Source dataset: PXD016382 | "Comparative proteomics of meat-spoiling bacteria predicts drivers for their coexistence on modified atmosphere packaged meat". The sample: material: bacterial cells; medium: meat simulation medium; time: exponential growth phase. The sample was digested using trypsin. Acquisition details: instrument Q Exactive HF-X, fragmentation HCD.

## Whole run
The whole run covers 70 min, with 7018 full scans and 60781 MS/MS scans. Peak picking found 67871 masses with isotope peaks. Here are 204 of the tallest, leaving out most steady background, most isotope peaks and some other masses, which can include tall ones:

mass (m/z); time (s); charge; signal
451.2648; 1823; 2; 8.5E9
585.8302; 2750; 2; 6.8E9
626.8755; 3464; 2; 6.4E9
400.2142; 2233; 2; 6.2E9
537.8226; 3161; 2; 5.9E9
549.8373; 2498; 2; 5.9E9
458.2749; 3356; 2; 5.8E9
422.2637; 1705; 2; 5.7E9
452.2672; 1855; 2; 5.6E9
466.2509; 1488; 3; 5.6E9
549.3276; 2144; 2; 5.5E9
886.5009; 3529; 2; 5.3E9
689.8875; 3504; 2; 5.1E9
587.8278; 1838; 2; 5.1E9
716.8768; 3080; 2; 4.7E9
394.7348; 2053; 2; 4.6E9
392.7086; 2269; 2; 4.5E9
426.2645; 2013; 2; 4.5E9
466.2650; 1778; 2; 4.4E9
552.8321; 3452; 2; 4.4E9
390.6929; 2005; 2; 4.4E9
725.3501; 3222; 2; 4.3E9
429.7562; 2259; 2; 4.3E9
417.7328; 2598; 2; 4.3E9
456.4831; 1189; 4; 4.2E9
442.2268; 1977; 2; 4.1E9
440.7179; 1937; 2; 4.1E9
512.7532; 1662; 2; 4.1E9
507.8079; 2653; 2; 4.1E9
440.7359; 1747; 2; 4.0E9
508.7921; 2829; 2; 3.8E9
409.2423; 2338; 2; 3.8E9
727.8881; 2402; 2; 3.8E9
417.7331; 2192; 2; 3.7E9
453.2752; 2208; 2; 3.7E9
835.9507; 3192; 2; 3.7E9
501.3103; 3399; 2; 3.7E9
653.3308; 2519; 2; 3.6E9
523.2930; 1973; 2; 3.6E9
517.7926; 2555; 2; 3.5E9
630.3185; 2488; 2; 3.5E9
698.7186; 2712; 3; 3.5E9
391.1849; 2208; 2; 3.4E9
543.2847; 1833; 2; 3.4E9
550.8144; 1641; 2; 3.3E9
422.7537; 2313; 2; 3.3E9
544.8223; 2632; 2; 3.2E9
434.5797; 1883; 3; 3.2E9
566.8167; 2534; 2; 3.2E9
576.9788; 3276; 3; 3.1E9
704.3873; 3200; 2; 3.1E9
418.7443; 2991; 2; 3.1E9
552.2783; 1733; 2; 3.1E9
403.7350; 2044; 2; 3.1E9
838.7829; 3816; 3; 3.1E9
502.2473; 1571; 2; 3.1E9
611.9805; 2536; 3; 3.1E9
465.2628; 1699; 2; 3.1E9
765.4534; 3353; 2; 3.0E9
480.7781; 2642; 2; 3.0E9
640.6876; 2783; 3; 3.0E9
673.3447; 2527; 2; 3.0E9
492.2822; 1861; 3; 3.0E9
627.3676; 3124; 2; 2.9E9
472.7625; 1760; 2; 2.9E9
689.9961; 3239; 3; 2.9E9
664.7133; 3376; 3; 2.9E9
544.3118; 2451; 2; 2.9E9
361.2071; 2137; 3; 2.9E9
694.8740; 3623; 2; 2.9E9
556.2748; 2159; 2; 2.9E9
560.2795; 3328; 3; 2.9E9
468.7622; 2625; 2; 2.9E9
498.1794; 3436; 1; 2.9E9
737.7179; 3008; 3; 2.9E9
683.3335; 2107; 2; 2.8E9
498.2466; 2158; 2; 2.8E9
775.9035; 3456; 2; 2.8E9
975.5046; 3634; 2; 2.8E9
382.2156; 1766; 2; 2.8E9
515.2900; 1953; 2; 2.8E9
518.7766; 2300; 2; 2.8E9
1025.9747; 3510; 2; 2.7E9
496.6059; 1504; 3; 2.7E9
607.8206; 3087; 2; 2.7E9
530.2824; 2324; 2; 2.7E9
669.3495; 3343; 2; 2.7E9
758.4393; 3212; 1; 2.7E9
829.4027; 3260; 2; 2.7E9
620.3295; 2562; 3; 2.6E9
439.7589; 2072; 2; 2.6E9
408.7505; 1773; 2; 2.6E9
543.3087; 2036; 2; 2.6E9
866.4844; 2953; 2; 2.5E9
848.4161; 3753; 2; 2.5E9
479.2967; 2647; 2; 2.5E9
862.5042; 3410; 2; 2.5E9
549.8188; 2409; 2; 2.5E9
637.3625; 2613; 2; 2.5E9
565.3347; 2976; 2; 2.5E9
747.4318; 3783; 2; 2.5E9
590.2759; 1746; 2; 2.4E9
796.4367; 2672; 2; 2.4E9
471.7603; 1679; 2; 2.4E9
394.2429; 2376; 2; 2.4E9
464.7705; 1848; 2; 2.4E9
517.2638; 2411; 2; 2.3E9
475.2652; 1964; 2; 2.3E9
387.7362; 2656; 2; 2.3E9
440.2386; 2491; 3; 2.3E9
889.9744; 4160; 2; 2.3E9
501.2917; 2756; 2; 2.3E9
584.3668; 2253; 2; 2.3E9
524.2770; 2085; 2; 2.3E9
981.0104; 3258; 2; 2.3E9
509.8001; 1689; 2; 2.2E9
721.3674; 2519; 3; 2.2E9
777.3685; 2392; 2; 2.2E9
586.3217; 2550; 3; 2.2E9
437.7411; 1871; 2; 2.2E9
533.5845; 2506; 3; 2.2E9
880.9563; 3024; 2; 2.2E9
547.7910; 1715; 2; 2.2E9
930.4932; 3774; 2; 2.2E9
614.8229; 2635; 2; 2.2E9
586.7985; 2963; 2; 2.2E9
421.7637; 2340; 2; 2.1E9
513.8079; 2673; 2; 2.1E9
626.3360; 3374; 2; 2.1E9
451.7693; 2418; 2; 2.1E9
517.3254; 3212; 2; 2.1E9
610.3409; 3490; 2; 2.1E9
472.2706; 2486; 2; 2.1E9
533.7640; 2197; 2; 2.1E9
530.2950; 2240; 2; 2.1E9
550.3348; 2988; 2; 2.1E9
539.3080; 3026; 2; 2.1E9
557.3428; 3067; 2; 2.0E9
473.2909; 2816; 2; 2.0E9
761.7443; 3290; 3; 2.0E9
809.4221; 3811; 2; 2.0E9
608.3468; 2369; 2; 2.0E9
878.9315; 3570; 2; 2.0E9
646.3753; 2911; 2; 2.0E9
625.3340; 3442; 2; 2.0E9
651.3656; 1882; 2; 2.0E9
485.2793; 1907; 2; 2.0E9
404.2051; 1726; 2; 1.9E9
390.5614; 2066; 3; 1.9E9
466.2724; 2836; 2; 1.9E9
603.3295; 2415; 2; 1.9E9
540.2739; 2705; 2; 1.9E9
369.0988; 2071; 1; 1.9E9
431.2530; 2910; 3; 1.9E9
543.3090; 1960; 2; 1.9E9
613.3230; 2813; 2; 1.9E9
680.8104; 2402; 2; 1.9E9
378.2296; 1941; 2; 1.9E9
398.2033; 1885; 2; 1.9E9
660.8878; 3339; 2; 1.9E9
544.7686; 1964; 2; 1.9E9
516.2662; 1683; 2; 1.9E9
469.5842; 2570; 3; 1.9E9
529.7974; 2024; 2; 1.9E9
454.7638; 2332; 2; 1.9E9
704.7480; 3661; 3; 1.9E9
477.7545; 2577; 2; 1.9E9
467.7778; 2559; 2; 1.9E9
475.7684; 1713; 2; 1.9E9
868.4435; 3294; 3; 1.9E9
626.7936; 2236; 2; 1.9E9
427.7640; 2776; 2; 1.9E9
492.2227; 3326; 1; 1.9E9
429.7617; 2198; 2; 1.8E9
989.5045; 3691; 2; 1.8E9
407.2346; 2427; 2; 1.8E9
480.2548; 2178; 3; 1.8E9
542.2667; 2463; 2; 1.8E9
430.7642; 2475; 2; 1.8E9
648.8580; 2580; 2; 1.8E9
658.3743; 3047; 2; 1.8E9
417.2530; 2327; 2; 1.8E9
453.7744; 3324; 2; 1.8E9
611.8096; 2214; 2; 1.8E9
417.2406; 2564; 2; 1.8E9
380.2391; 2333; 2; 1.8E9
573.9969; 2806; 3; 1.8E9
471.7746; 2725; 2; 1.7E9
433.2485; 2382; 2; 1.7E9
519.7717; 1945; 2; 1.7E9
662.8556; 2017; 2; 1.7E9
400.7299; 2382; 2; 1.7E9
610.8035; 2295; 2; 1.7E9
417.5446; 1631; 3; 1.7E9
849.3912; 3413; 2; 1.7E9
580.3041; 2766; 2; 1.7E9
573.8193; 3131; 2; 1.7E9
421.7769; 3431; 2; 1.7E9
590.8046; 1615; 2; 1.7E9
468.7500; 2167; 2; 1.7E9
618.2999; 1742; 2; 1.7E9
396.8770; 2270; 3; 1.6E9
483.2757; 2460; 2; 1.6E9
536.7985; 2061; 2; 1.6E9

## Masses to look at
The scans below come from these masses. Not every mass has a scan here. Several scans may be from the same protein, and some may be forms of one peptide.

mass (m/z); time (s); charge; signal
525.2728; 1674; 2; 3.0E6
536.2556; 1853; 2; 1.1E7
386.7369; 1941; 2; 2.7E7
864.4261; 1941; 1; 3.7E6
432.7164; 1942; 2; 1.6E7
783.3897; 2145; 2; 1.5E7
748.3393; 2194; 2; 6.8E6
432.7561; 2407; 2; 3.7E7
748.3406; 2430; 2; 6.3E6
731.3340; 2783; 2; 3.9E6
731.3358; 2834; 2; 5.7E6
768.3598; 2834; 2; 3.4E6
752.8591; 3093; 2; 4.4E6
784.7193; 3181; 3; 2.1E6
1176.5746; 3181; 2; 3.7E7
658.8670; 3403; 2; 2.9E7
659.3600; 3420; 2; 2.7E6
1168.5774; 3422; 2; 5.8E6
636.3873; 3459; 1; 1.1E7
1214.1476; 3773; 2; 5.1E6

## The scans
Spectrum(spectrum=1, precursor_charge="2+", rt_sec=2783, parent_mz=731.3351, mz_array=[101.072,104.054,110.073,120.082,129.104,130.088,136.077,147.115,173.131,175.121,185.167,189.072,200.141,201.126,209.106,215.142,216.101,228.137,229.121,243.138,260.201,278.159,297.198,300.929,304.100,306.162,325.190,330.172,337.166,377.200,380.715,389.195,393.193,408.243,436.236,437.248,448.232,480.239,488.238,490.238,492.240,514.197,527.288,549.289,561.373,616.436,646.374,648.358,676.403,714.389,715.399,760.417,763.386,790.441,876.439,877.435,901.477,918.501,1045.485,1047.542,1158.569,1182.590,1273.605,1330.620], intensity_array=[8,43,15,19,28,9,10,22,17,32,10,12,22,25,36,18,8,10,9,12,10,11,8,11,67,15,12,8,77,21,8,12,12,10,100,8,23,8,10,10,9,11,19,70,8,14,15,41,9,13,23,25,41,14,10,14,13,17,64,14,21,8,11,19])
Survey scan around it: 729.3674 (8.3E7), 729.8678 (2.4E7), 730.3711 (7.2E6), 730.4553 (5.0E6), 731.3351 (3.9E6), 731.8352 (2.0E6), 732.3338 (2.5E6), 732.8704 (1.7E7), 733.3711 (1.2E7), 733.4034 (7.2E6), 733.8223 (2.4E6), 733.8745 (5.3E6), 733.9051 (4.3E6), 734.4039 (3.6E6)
Matched peaks: 549.289 y5 | 304.100 b3 | 1045.485 y10 | 104.054 immonium M | 648.358 y6 | 763.386 y7 | 175.121 y1 | 448.232 y4 | 1158.569 y11 | 377.200 y3 | 1330.620 y13 | 306.162 y2 | 877.435 y8 | 189.072 b2 | 1273.605 y12 | 514.197 b5
Candidate: MGDLN(-nh3)ANDVTAAMR [70%]
Protein: Large ribosomal subunit protein uL11 (rplK, A0AB35G1E5), if the peptide is right

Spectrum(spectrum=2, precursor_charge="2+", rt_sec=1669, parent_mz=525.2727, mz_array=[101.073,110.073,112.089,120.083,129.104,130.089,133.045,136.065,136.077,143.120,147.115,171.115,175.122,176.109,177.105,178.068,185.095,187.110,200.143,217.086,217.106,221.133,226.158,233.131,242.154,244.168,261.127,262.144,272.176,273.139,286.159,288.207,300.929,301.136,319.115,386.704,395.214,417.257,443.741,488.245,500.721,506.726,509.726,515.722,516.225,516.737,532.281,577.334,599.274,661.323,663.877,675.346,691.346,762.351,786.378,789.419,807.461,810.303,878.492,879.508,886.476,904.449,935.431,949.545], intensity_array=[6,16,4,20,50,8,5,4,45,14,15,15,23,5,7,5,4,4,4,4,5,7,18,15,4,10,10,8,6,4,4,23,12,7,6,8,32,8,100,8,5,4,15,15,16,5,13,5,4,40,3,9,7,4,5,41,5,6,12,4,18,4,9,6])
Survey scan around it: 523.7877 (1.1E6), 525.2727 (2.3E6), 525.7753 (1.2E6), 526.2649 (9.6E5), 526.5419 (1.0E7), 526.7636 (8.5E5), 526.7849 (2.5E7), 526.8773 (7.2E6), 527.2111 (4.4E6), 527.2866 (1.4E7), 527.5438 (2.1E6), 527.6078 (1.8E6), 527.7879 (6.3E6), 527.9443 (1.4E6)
Matched peaks: 443.741 y7(2+) | 136.077 immonium Y | 789.419 y6 | 661.323 y5 | 395.214 y6(2+) | 288.207 y2 | 175.122 y1 | 226.158 int PK | 886.476 y7 | 233.131 a2 | 532.281 y4 | 261.127 b2 | 386.704 y6-NH3(2+) | 112.089 immonium R-NH3 | 599.274 int PKEDE
Candidate: YPKEDEIR [99%]
Protein: Tetratricopeptide repeat protein (KII88_07715, A0AB35G0Z8)

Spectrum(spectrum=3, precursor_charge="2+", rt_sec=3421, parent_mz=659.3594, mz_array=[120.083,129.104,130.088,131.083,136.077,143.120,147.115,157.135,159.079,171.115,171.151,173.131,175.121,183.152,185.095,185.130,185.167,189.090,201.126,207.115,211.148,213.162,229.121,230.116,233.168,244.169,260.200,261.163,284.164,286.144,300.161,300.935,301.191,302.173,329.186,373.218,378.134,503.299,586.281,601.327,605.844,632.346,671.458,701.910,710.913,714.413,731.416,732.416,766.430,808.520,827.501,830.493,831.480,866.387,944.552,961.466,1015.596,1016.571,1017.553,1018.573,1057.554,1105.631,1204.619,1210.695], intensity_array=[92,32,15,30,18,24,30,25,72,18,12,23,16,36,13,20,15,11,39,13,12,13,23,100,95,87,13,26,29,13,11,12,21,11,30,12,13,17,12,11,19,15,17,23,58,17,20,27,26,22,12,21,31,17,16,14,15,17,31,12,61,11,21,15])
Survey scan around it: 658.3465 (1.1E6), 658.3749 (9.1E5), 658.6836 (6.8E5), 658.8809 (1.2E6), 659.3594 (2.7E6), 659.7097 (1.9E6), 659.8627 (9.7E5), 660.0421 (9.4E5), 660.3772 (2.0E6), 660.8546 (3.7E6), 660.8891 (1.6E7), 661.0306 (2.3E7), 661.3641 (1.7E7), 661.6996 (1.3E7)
Matched peaks: 233.168 a2 | 120.083 immonium F | 244.169 y2 | 1057.554 y9 | 129.104 y1-H2O | 147.115 y1 | 261.163 b2 | 1204.619 y10 | 714.413 y6 | 130.088 y1-NH3 | 378.134 int FN(deam)D | 827.501 y7 | 601.327 y5
Candidate: IFN(deam)DILEIDPK [98%]
Protein: Tetratricopeptide repeat protein (KII88_07715, A0AB35G0Z8)

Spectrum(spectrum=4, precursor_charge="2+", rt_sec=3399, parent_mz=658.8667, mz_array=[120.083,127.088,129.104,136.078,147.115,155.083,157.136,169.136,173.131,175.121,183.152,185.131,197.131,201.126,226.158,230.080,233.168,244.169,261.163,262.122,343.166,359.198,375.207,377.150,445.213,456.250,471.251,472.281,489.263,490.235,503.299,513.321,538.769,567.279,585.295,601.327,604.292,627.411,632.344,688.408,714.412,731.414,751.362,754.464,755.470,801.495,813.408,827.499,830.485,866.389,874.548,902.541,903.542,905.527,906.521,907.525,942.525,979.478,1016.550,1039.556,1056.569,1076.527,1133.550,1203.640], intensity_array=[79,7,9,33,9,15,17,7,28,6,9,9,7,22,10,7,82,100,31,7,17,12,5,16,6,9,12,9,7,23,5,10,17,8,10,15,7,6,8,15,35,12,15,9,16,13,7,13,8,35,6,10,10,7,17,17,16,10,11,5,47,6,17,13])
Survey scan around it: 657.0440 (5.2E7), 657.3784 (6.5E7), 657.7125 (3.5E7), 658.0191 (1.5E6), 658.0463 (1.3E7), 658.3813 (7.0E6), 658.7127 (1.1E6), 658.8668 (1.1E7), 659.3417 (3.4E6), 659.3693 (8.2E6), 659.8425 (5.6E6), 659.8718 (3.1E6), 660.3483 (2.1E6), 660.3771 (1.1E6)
Relative to scan 3, this peptide measures about 0.99 Da lighter. The peaks in common include scan 3's b2, y1, y2, y5, y6 and y7. Moved by the same mass: scan 3's y9 to 1056.569, y10 to 1203.640.
Matched peaks: 244.169 y2 | 233.168 a2 | 120.083 immonium F | 1056.569 y9 | 714.412 y6 | 261.163 b2 | 490.235 b4 | 343.166 int NDI | 377.150 int FND | 942.525 y8 | 601.327 y5 | 1203.640 y10 | 827.499 y7 | 359.198 y3 | 471.251 int DILE | 226.158 y2-H2O | 147.115 y1 | 129.104 y1-H2O | 456.250 int NDIL | 472.281 y4 | 262.122 int FN | 230.080 int ND | 375.207 b3
Candidate: IFNDILEIDPK [99%]
Protein: Tetratricopeptide repeat protein (KII88_07715, A0AB35G0Z8)
Probable co-eluting peptide: LSVGEVVEGTVAR (2+, m/z 658.37): 175.121 y1 | 201.126 b2 | 503.299 y5 | 632.344 y6 | 731.414 y7 | 830.485 y8 | 1016.550 y10

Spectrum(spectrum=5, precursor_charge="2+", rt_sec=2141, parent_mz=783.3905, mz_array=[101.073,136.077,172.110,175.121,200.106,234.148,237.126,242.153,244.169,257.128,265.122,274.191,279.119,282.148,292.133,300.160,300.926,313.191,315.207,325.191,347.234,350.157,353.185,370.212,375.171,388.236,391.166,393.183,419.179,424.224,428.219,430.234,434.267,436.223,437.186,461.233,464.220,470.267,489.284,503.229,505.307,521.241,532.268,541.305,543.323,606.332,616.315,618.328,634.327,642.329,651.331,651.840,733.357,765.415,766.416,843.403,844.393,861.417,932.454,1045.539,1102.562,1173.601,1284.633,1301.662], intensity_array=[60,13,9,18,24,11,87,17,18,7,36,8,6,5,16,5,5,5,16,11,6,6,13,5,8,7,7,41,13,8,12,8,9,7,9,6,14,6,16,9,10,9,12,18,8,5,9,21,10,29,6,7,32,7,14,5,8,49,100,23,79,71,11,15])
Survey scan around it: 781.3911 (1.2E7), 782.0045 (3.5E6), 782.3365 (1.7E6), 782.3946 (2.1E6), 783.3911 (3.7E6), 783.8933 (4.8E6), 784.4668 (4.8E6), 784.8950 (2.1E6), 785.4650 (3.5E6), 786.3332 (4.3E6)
Matched peaks: 932.454 y8 | 237.126 a2 | 1102.562 y10 | 1173.601 y11 | 101.073 immonium Q | 861.417 y7 | 393.183 b3 | 265.122 b2 | 733.357 y6 | 642.329 y12-H2O(2+) | 200.106 int QA | 1045.539 y9 | 618.328 y5 | 175.121 y1 | 242.153 int AGL | 292.133 int YQ | 489.284 y4 | 1301.662 y12 | 464.220 b4 | 136.077 immonium Y | 428.219 int LAQD | 1284.633 y12-NH3 | 634.327 b6 | 616.315 b6-H2O | 521.241 b5 | 503.229 b5-H2O | 172.110 int QA-CO | 375.171 b3-H2O | 844.393 y7-NH3 | 274.191 y2 | 257.128 int QAG | 436.223 a4 | 388.236 y3 | 651.331 y12(2+) | 606.332 a6 | 370.212 int QAGL | 843.403 y7-H2O | 313.191 int LAQ
Candidate: TYQAGLAQDETNVR [99%]
Protein: Tetratricopeptide repeat protein (KII88_07715, A0AB35G0Z8)

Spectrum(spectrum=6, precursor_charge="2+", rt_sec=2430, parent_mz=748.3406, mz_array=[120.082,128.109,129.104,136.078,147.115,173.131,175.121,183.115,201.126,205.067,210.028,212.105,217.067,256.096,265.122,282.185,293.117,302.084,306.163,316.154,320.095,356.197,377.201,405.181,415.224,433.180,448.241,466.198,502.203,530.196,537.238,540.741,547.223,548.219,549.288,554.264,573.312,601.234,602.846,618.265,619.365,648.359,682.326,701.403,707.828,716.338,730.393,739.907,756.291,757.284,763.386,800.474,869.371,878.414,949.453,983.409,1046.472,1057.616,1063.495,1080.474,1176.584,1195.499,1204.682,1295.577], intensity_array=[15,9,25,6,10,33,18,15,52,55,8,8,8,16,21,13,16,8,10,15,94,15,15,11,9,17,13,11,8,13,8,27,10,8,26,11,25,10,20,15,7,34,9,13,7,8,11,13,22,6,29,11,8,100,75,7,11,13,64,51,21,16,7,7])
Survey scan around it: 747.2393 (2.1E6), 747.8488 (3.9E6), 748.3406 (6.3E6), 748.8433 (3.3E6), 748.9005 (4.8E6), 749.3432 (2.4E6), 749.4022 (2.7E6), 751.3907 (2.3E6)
Matched peaks: 878.414 y8 | 320.095 b3 | 949.453 y9 | 1063.495 y10 | 205.067 b2 | 201.126 int VT | 648.359 y6 | 173.131 int VT-CO | 763.386 y7 | 549.288 y5 | 1176.584 y11 | 175.121 y1 | 433.180 b4 | 256.096 b3-CH4SO | 183.115 int VT-H2O | 377.201 y3 | 618.265 b6 | 316.154 int DVT | 448.241 y4 | 530.196 b5-NH3 | 1046.472 y10-NH3 | 554.264 b6-CH4SO | 601.234 b6-NH3 | 547.223 b5 | 306.163 y2 | 716.338 precursor-CH4SO(2+) | 302.084 b3-H2O
Candidate: M(ox)GDLNAN(deam)DVTAAMR [99%]
Protein: Large ribosomal subunit protein uL11 (rplK, A0AB35G1E5)

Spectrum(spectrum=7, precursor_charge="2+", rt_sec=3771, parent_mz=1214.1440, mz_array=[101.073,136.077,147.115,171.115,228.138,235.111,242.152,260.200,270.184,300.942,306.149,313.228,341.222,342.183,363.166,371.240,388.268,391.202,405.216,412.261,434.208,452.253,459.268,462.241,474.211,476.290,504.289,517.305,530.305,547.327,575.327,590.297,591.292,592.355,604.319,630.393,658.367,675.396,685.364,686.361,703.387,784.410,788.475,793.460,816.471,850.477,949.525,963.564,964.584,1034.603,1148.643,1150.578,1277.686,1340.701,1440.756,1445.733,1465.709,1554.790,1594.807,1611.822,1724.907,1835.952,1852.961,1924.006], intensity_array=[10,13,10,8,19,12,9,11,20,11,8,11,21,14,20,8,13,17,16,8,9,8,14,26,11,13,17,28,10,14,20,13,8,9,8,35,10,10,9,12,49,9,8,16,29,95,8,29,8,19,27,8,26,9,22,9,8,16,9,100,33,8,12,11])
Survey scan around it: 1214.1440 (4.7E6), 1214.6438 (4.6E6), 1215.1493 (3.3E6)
Matched peaks: 1611.822 y14 | 850.477 y7 | 703.387 b7 | 630.393 y5 | 1724.907 y15 | 816.471 b8 | 963.564 y8 | 517.305 y4 | 1148.643 y10 | 1277.686 y11 | 1440.756 y12 | 341.222 b4 | 575.327 b6 | 270.184 b3 | 228.138 int GVA | 1034.603 y9 | 504.289 b5 | 391.202 int GVAY | 1554.790 y13 | 405.216 int VAYA | 793.460 y6 | 547.327 a6 | 476.290 a5 | 136.077 immonium Y | 1852.961 y16 | 235.111 int AY | 686.361 b7-NH3 | 1924.006 y17 | 260.200 y2 | 313.228 a4 | 147.115 y1 | 101.073 immonium Q | 675.396 a7 | 1594.807 y14-NH3 | 242.152 int QI | 434.208 int AYAQ | 1835.952 y16-NH3 | 788.475 a8 | 171.115 b2 | 306.149 int AYA
Candidate: IGVAYAQIGNYENAIGYLEQIK [99%]
Protein: Tetratricopeptide repeat protein (KII88_07715, A0AB35G0Z8)

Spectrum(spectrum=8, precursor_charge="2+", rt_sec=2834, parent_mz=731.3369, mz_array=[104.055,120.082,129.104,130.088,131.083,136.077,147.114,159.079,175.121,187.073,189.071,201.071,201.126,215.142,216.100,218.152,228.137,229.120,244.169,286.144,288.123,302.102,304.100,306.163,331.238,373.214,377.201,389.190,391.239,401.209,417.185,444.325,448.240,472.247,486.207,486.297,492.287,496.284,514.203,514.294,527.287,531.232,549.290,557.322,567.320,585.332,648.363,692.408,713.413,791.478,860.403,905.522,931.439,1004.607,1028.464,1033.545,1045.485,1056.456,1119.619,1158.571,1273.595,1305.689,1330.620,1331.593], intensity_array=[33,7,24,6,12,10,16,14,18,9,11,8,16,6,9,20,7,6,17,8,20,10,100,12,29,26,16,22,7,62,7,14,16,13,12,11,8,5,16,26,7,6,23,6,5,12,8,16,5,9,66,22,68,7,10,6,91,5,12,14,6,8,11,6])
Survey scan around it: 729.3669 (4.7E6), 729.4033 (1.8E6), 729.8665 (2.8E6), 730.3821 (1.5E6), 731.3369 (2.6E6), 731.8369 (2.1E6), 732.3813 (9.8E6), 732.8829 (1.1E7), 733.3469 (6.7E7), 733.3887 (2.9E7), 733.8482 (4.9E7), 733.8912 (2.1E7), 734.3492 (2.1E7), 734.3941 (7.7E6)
Relative to scan 6, this peptide measures about 34.01 Da lighter. Recurring here: scan 6's y1, y2, y3, y4, y5 and y6.
Matched peaks: 304.100 b3 | 1045.485 y10 | 931.439 y9 | 860.403 y8 | 104.055 immonium M | 549.290 y5 | 389.190 a4 | 175.121 y1 | 201.126 int VT | 514.203 b5-NH3 | 377.201 y3 | 448.240 y4 | 1158.571 y11 | 306.163 y2 | 189.071 b2 | 1330.620 y13 | 1028.464 y10-NH3 | 648.363 y6 | 286.144 int GDL | 228.137 int LN | 417.185 b4 | 1273.595 y12 | 531.232 b5 | 229.120 int DL
Candidate: MGDLNAN(-nh3)DVTAAMR [75%]
Protein: Large ribosomal subunit protein uL11 (rplK, A0AB35G1E5), if the peptide is right

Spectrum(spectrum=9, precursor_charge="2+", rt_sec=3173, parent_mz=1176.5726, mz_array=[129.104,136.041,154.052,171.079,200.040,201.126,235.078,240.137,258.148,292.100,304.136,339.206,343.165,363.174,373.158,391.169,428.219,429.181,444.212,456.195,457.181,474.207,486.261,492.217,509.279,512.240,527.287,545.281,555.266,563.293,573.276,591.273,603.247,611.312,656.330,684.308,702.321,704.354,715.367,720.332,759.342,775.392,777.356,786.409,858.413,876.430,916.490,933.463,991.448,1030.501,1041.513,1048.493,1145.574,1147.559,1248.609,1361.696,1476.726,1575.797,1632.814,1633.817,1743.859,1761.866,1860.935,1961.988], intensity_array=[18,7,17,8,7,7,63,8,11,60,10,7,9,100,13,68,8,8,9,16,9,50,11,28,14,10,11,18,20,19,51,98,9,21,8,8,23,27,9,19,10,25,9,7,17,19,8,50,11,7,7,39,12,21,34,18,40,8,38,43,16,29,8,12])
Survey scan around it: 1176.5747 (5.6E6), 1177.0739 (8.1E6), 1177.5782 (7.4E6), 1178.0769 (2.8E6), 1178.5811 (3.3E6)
Matched peaks: 363.174 a4 | 591.273 y5 | 391.169 b4 | 235.078 b2 | 292.100 b3 | 573.276 b6-H2O | 933.463 y9 | 474.207 b5-H2O | 1633.817 y16 M+1 | 1476.726 y14 | 1048.493 y10 | 1632.814 y16 | 1248.609 y12 | 1761.866 b18 | 492.217 b5 | 704.354 y6 | 775.392 y7 | 702.321 b7-H2O | 1147.559 y11 | 876.430 b9 | 720.332 b7 | 1361.696 y13 | 858.413 b9-H2O | 1743.859 b18-H2O | 373.158 b4-H2O | 1961.988 y19 | 991.448 b10 | 486.261 int IKED | 527.287 b6-CH4SO | 258.148 int KE | 304.136 int M(ox)GV | 759.342 b8-H2O | 444.212 int KEDA | 777.356 b8 | 171.079 b2-CH4SO | 1575.797 y15 | 1860.935 y18 | 240.137 int KE-H2O | 656.330 b7-CH4SO | 428.219 b5-CH4SO | 201.126 int VT
Candidate: SM(ox)GVTVEGVDLTVDGTAIKEDAE [99%]
Protein: Large ribosomal subunit protein uL11 (rplK, A0AB35G1E5)

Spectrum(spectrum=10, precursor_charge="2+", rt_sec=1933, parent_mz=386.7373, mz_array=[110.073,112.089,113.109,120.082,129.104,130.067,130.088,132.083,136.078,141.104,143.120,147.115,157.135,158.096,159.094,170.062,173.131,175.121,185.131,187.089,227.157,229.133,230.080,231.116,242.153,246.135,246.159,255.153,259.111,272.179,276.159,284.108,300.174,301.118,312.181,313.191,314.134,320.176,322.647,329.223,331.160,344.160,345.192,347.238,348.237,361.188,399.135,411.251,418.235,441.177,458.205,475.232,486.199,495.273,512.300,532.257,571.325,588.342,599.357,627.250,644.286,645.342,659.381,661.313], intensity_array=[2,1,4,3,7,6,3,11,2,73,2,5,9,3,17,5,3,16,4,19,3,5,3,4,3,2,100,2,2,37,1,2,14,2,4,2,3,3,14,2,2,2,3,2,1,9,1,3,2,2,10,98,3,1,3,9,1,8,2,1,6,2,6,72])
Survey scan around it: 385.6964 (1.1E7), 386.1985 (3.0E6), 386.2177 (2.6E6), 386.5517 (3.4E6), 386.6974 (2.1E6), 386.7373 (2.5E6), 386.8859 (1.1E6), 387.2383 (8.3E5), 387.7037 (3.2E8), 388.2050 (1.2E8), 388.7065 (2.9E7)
Matched peaks: 157.135 a2 | 588.342 y6 | 129.104 y1-H2O | 659.381 y7 | 147.115 y1 | 185.131 b2 | 130.088 y1-NH3 | 242.153 b3 | 418.235 y4 | 276.159 y2
Candidate: LAGLAAEK [90%]
Protein: Tetratricopeptide repeat protein (KII88_07715, A0AB35G0Z8)

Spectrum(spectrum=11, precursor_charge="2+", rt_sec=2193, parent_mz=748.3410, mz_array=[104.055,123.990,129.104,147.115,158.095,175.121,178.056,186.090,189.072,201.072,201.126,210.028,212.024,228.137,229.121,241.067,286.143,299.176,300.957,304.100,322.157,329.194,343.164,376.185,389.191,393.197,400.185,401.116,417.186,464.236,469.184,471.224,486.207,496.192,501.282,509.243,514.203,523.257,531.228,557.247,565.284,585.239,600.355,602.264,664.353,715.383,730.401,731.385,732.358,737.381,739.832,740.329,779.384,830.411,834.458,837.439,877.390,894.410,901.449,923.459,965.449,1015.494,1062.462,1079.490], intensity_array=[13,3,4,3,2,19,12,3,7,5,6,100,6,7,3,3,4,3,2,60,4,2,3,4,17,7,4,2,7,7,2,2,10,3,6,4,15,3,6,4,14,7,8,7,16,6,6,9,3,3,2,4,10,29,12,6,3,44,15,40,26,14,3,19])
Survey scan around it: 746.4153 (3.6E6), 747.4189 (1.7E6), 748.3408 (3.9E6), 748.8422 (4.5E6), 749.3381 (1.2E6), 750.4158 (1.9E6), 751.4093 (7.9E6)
Matched peaks: 304.100 b3 | 894.410 y8 | 830.411 y8-CH4SO | 965.449 y9 | 175.121 y1 | 1079.490 y10 | 389.191 a4 | 664.353 y6 | 514.203 b5-NH3 | 901.449 y9-CH4SO | 565.284 y5 | 1015.494 y10-CH4SO | 104.055 immonium M | 779.384 y7 | 600.355 y6-CH4SO | 228.137 int LN | 464.236 y4 | 393.197 y3 | 585.239 b6-NH3 | 602.264 b6 | 189.072 b2 | 417.186 b4 | 531.228 b5 | 501.282 y5-CH4SO | 715.383 y7-CH4SO | 201.126 int VT | 400.185 int GDLN | 322.157 y2 | 286.143 int GDL | 740.329 precursor-NH3(2+) M+1 | 343.164 int DLN | 229.121 int DL | 877.390 y8-NH3 | 1062.462 y10-NH3 | 299.176 int LNA | 186.090 int NA | 739.832 precursor-NH3(2+) | 158.095 y1-NH3
Candidate: MGDLNAN(deam)DVTAAM(ox)R [99%]
Protein: Large ribosomal subunit protein uL11 (rplK, A0AB35G1E5)

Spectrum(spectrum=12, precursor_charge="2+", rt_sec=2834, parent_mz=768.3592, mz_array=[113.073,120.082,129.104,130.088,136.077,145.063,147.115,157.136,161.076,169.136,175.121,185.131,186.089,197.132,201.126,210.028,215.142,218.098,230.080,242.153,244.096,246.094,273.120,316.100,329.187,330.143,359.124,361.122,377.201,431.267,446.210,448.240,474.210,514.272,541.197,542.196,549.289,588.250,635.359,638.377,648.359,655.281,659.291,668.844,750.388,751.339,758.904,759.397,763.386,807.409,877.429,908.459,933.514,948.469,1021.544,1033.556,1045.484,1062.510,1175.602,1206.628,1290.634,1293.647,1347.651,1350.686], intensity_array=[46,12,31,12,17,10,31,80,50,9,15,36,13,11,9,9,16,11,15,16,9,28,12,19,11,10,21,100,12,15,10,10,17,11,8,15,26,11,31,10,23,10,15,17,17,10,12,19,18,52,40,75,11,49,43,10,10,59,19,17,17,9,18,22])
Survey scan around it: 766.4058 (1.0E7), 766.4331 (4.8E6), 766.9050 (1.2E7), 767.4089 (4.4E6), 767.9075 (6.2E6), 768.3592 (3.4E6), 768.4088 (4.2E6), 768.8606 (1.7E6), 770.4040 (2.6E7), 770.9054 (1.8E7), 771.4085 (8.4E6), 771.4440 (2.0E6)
Against scan 6, the neutral mass is about 40.04 Da heavier. The peaks in common include that scan's y1, y3, y4, y5, y6 and y7.
Matched peaks: 361.122 b3 | 1062.510 y10 | 161.076 a1 | 948.469 y9 | 877.429 y8 | 246.094 b2 | 549.289 y5 | 648.359 y6 | 1175.602 y11 | 763.386 y7 | 1347.651 y13 | 474.210 b4 | 1290.634 y12 | 175.121 y1 | 659.291 b6 | 377.201 y3 | 218.098 a2 | 588.250 b5 | 1045.484 y10-NH3 | 446.210 a4 | 448.240 y4
Candidate: (cam)-MGDLNANDVTAAMR [80%] / M(cam)GDLNANDVTAAMR [5%]
Protein: Large ribosomal subunit protein uL11 (rplK, A0AB35G1E5)

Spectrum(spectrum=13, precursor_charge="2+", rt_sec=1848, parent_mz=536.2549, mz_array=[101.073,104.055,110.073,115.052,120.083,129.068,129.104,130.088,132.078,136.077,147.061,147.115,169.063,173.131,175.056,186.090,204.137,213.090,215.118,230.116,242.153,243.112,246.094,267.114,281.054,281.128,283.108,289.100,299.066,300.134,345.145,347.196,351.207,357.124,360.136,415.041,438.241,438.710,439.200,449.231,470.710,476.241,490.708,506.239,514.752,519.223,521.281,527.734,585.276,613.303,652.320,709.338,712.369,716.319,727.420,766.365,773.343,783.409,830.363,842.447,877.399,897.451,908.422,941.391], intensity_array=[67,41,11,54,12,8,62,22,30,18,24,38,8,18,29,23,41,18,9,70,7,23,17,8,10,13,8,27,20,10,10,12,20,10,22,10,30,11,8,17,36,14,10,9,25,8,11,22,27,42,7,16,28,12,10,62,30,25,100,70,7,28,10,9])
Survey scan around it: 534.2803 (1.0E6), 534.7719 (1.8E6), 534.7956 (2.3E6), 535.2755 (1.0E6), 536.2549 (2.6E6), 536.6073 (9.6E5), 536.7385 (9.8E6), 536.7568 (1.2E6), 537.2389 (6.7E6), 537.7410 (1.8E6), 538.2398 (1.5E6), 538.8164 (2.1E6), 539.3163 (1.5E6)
Matched peaks: none
Candidate: no confident match

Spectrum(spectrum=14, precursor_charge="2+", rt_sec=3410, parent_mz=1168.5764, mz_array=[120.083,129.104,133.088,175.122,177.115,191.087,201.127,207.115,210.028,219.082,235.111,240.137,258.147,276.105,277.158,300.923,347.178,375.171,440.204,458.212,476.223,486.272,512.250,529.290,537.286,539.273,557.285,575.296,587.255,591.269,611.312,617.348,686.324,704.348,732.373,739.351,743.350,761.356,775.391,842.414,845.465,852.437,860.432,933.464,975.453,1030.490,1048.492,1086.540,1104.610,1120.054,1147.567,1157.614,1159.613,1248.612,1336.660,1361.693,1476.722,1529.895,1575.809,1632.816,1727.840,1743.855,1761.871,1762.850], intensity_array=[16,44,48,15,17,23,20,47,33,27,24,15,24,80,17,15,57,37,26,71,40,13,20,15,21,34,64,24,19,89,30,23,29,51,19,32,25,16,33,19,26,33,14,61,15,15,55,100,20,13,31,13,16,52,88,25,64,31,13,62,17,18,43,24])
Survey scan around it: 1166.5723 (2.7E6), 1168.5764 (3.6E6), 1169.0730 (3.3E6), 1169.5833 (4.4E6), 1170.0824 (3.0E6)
Against scan 9, this peptide measures about 15.99 Da lighter. Recurring here: scan 9's y9, y10, y11, y12, y13, y14, y15 and y16. Shifted by that mass: scan 9's b2 to 219.082, b3 to 276.105, b4 to 375.171, b5 to 476.223, b8 to 761.356.
Matched peaks: 1086.540 b22-NH3(2+) | 591.269 y5 | 276.105 b3 | 458.212 b5-H2O | 557.285 b6-H2O | 1476.722 y14 | 1632.816 y16 | 933.464 y9 | 347.178 a4 | 1048.492 y10 | 1248.612 y12 | 704.348 y6 | 1761.871 y17 | 476.223 b5 | 375.171 b4 | 775.391 y7 | 1147.567 y11 | 686.324 b7-H2O | 219.082 b2 | 743.350 b8-H2O | 1361.693 y13 | 258.147 int KE | 575.296 b6 | 191.087 a2 | 201.127 int VT | 842.414 b9-H2O | 1743.855 y17-H2O | 761.356 b8 | 1030.490 y10-H2O | 975.453 b10 | 240.137 int KE-H2O | 860.432 b9 | 1575.809 y15
Candidate: SMGVTVEGVDLTVDGTAIKEDAE [99%]
Protein: Large ribosomal subunit protein uL11 (rplK, A0AB35G1E5)

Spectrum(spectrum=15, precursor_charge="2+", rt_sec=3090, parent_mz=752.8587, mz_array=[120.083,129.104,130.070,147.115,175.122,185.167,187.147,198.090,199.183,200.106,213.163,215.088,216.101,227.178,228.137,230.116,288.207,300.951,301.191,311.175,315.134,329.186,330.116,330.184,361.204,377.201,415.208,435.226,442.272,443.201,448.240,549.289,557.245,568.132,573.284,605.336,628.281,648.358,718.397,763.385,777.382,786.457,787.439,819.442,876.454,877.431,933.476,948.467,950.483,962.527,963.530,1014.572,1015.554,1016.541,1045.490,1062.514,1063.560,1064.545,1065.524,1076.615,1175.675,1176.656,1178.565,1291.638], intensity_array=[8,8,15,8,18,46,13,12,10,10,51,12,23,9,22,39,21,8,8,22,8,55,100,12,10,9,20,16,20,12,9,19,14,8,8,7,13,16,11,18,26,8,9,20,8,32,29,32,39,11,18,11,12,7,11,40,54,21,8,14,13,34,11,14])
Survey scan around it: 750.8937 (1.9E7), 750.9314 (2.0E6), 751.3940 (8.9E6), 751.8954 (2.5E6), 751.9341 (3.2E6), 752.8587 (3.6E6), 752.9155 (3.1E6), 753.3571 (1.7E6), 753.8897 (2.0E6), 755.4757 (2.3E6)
Relative to scan 6, this peptide measures about 9.04 Da heavier. The peaks in common include that scan's y1, y3, y4, y5, y6 and y7.
Matched peaks: 330.116 b3 | 1062.514 y10 | 877.431 y8 | 948.467 y9 | 415.208 a4 | 549.289 y5 | 175.122 y1 | 763.385 y7 | 648.358 y6 | 130.070 a1 | 557.245 b5 | 628.281 b6 | 443.201 b4 | 215.088 b2 | 1045.490 y10-NH3 | 448.240 y4 | 377.201 y3
Candidate: (+26)-MGDLNANDVTAAMR [90%]
Protein: Large ribosomal subunit protein uL11 (rplK, A0AB35G1E5)

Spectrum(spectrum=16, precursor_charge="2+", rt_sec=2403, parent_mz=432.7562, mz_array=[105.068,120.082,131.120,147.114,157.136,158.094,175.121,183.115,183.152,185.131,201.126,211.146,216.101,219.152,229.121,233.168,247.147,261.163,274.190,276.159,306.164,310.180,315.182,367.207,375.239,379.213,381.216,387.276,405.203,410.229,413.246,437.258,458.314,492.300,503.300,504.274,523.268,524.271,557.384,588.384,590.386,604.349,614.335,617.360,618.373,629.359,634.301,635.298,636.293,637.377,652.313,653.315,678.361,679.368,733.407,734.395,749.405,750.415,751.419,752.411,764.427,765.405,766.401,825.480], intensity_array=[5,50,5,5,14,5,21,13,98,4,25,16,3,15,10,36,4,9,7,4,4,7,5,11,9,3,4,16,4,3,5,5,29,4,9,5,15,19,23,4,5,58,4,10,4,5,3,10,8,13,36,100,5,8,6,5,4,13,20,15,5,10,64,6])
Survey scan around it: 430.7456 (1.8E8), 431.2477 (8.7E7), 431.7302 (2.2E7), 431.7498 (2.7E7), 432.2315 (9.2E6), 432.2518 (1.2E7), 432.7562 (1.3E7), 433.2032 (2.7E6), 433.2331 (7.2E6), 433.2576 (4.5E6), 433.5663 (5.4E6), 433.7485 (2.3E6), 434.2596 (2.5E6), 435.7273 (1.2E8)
Matched peaks: 604.349 y5 | 120.082 immonium F | 233.168 a2 | 175.121 y1 | 751.419 y6 | 367.207 y6-H2O(2+) | 375.239 y3 | 503.300 y4 | 261.163 b2 | 733.407 y6-H2O | 734.395 y6-NH3 | 158.094 y1-NH3
Candidate: LFTQSLR [99%]
Protein: Tetratricopeptide repeat protein (KII88_07715, A0AB35G0Z8)
Probable co-eluting peptide: SQEQPVHIFGR (3+, m/z 433.23): 216.101 b2 | 379.213 y3 | 492.300 y4 | 629.359 y5 | 825.480 y7

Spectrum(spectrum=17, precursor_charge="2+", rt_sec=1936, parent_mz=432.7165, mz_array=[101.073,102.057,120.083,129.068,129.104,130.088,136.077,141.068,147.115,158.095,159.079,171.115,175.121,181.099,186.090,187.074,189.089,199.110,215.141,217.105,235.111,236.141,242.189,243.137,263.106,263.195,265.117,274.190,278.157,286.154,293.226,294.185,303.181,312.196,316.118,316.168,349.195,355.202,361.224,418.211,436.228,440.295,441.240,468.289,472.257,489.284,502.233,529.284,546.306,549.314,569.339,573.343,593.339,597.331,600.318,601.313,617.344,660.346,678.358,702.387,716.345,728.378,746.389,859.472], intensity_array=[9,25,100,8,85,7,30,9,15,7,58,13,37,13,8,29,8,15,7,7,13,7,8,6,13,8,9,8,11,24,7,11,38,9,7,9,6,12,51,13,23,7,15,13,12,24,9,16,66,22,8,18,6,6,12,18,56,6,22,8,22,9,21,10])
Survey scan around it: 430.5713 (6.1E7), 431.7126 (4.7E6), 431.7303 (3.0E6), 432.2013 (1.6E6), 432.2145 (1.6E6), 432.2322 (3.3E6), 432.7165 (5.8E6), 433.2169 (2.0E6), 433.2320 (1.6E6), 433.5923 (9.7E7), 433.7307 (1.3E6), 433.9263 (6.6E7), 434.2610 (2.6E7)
Matched peaks: 129.104 y1-H2O | 159.079 a2 | 187.074 b2 | 102.057 immonium E | 436.228 y4 | 678.358 y6 | 549.314 y5 | 147.115 y1 | 278.157 y2 | 316.118 b3 | 130.088 y1-NH3 | 349.195 y3 | 660.346 y6-H2O
Candidate: DAEISAMK [99%]
Protein: Tetratricopeptide repeat protein (KII88_07715, A0AB35G0Z8)
Probable co-eluting peptide: IKPTLEAGQSVR (3+, m/z 433.59): 175.121 y1 | 242.189 b2 | 274.190 y2 | 361.224 y3 | 440.295 b4 | 489.284 y4 | 546.306 y5 | 617.344 y6 | 746.389 y7 | 859.472 y8

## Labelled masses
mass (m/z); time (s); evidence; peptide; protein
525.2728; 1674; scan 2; YPKEDEIR; Tetratricopeptide repeat protein (A0AB35G0Z8)
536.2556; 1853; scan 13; unlabelled; -
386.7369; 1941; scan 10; LAGLAAEK; Tetratricopeptide repeat protein (A0AB35G0Z8)
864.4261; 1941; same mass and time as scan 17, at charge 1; DAEISAMK; Tetratricopeptide repeat protein (A0AB35G0Z8)
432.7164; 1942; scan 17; DAEISAMK; Tetratricopeptide repeat protein (A0AB35G0Z8)
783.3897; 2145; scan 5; TYQAGLAQDETNVR; Tetratricopeptide repeat protein (A0AB35G0Z8)
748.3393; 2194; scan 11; MGDLNAN(deam)DVTAAM(ox)R; rplK
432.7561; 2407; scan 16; LFTQSLR; Tetratricopeptide repeat protein (A0AB35G0Z8)
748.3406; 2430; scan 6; M(ox)GDLNAN(deam)DVTAAMR; rplK
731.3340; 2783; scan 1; MGDLN(-nh3)ANDVTAAMR (uncertain); rplK, if the peptide is right
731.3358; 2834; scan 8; MGDLNAN(-nh3)DVTAAMR (uncertain); rplK, if the peptide is right
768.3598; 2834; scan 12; (cam)-MGDLNANDVTAAMR (site uncertain); rplK
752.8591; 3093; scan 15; (+26)-MGDLNANDVTAAMR; rplK
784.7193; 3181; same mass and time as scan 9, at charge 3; SM(ox)GVTVEGVDLTVDGTAIKEDAE; rplK
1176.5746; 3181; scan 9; SM(ox)GVTVEGVDLTVDGTAIKEDAE; rplK
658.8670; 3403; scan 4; IFNDILEIDPK; Tetratricopeptide repeat protein (A0AB35G0Z8)
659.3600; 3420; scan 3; IFN(deam)DILEIDPK; Tetratricopeptide repeat protein (A0AB35G0Z8)
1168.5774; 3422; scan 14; SMGVTVEGVDLTVDGTAIKEDAE; rplK
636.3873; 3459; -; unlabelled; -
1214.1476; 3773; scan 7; IGVAYAQIGNYENAIGYLEQIK; Tetratricopeptide repeat protein (A0AB35G0Z8)

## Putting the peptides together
- Scans 2, 3, 4, 5, 7, 10, 16 and 17: 7 peptides of Tetratricopeptide repeat protein (KII88_07715, A0AB35G0Z8). These scans cover residues 24-30, 64-71, 179-200, 228-238, 262-275, 279-286 and 393-400 of its 421 residues.
- Scans 6, 9, 11, 12, 14 and 15: 2 peptides of Large ribosomal subunit protein uL11 (rplK, A0AB35G1E5). These scans cover residues 111-124 and 132-154 of its 154 residues. Scans 1 and 8 may belong here too.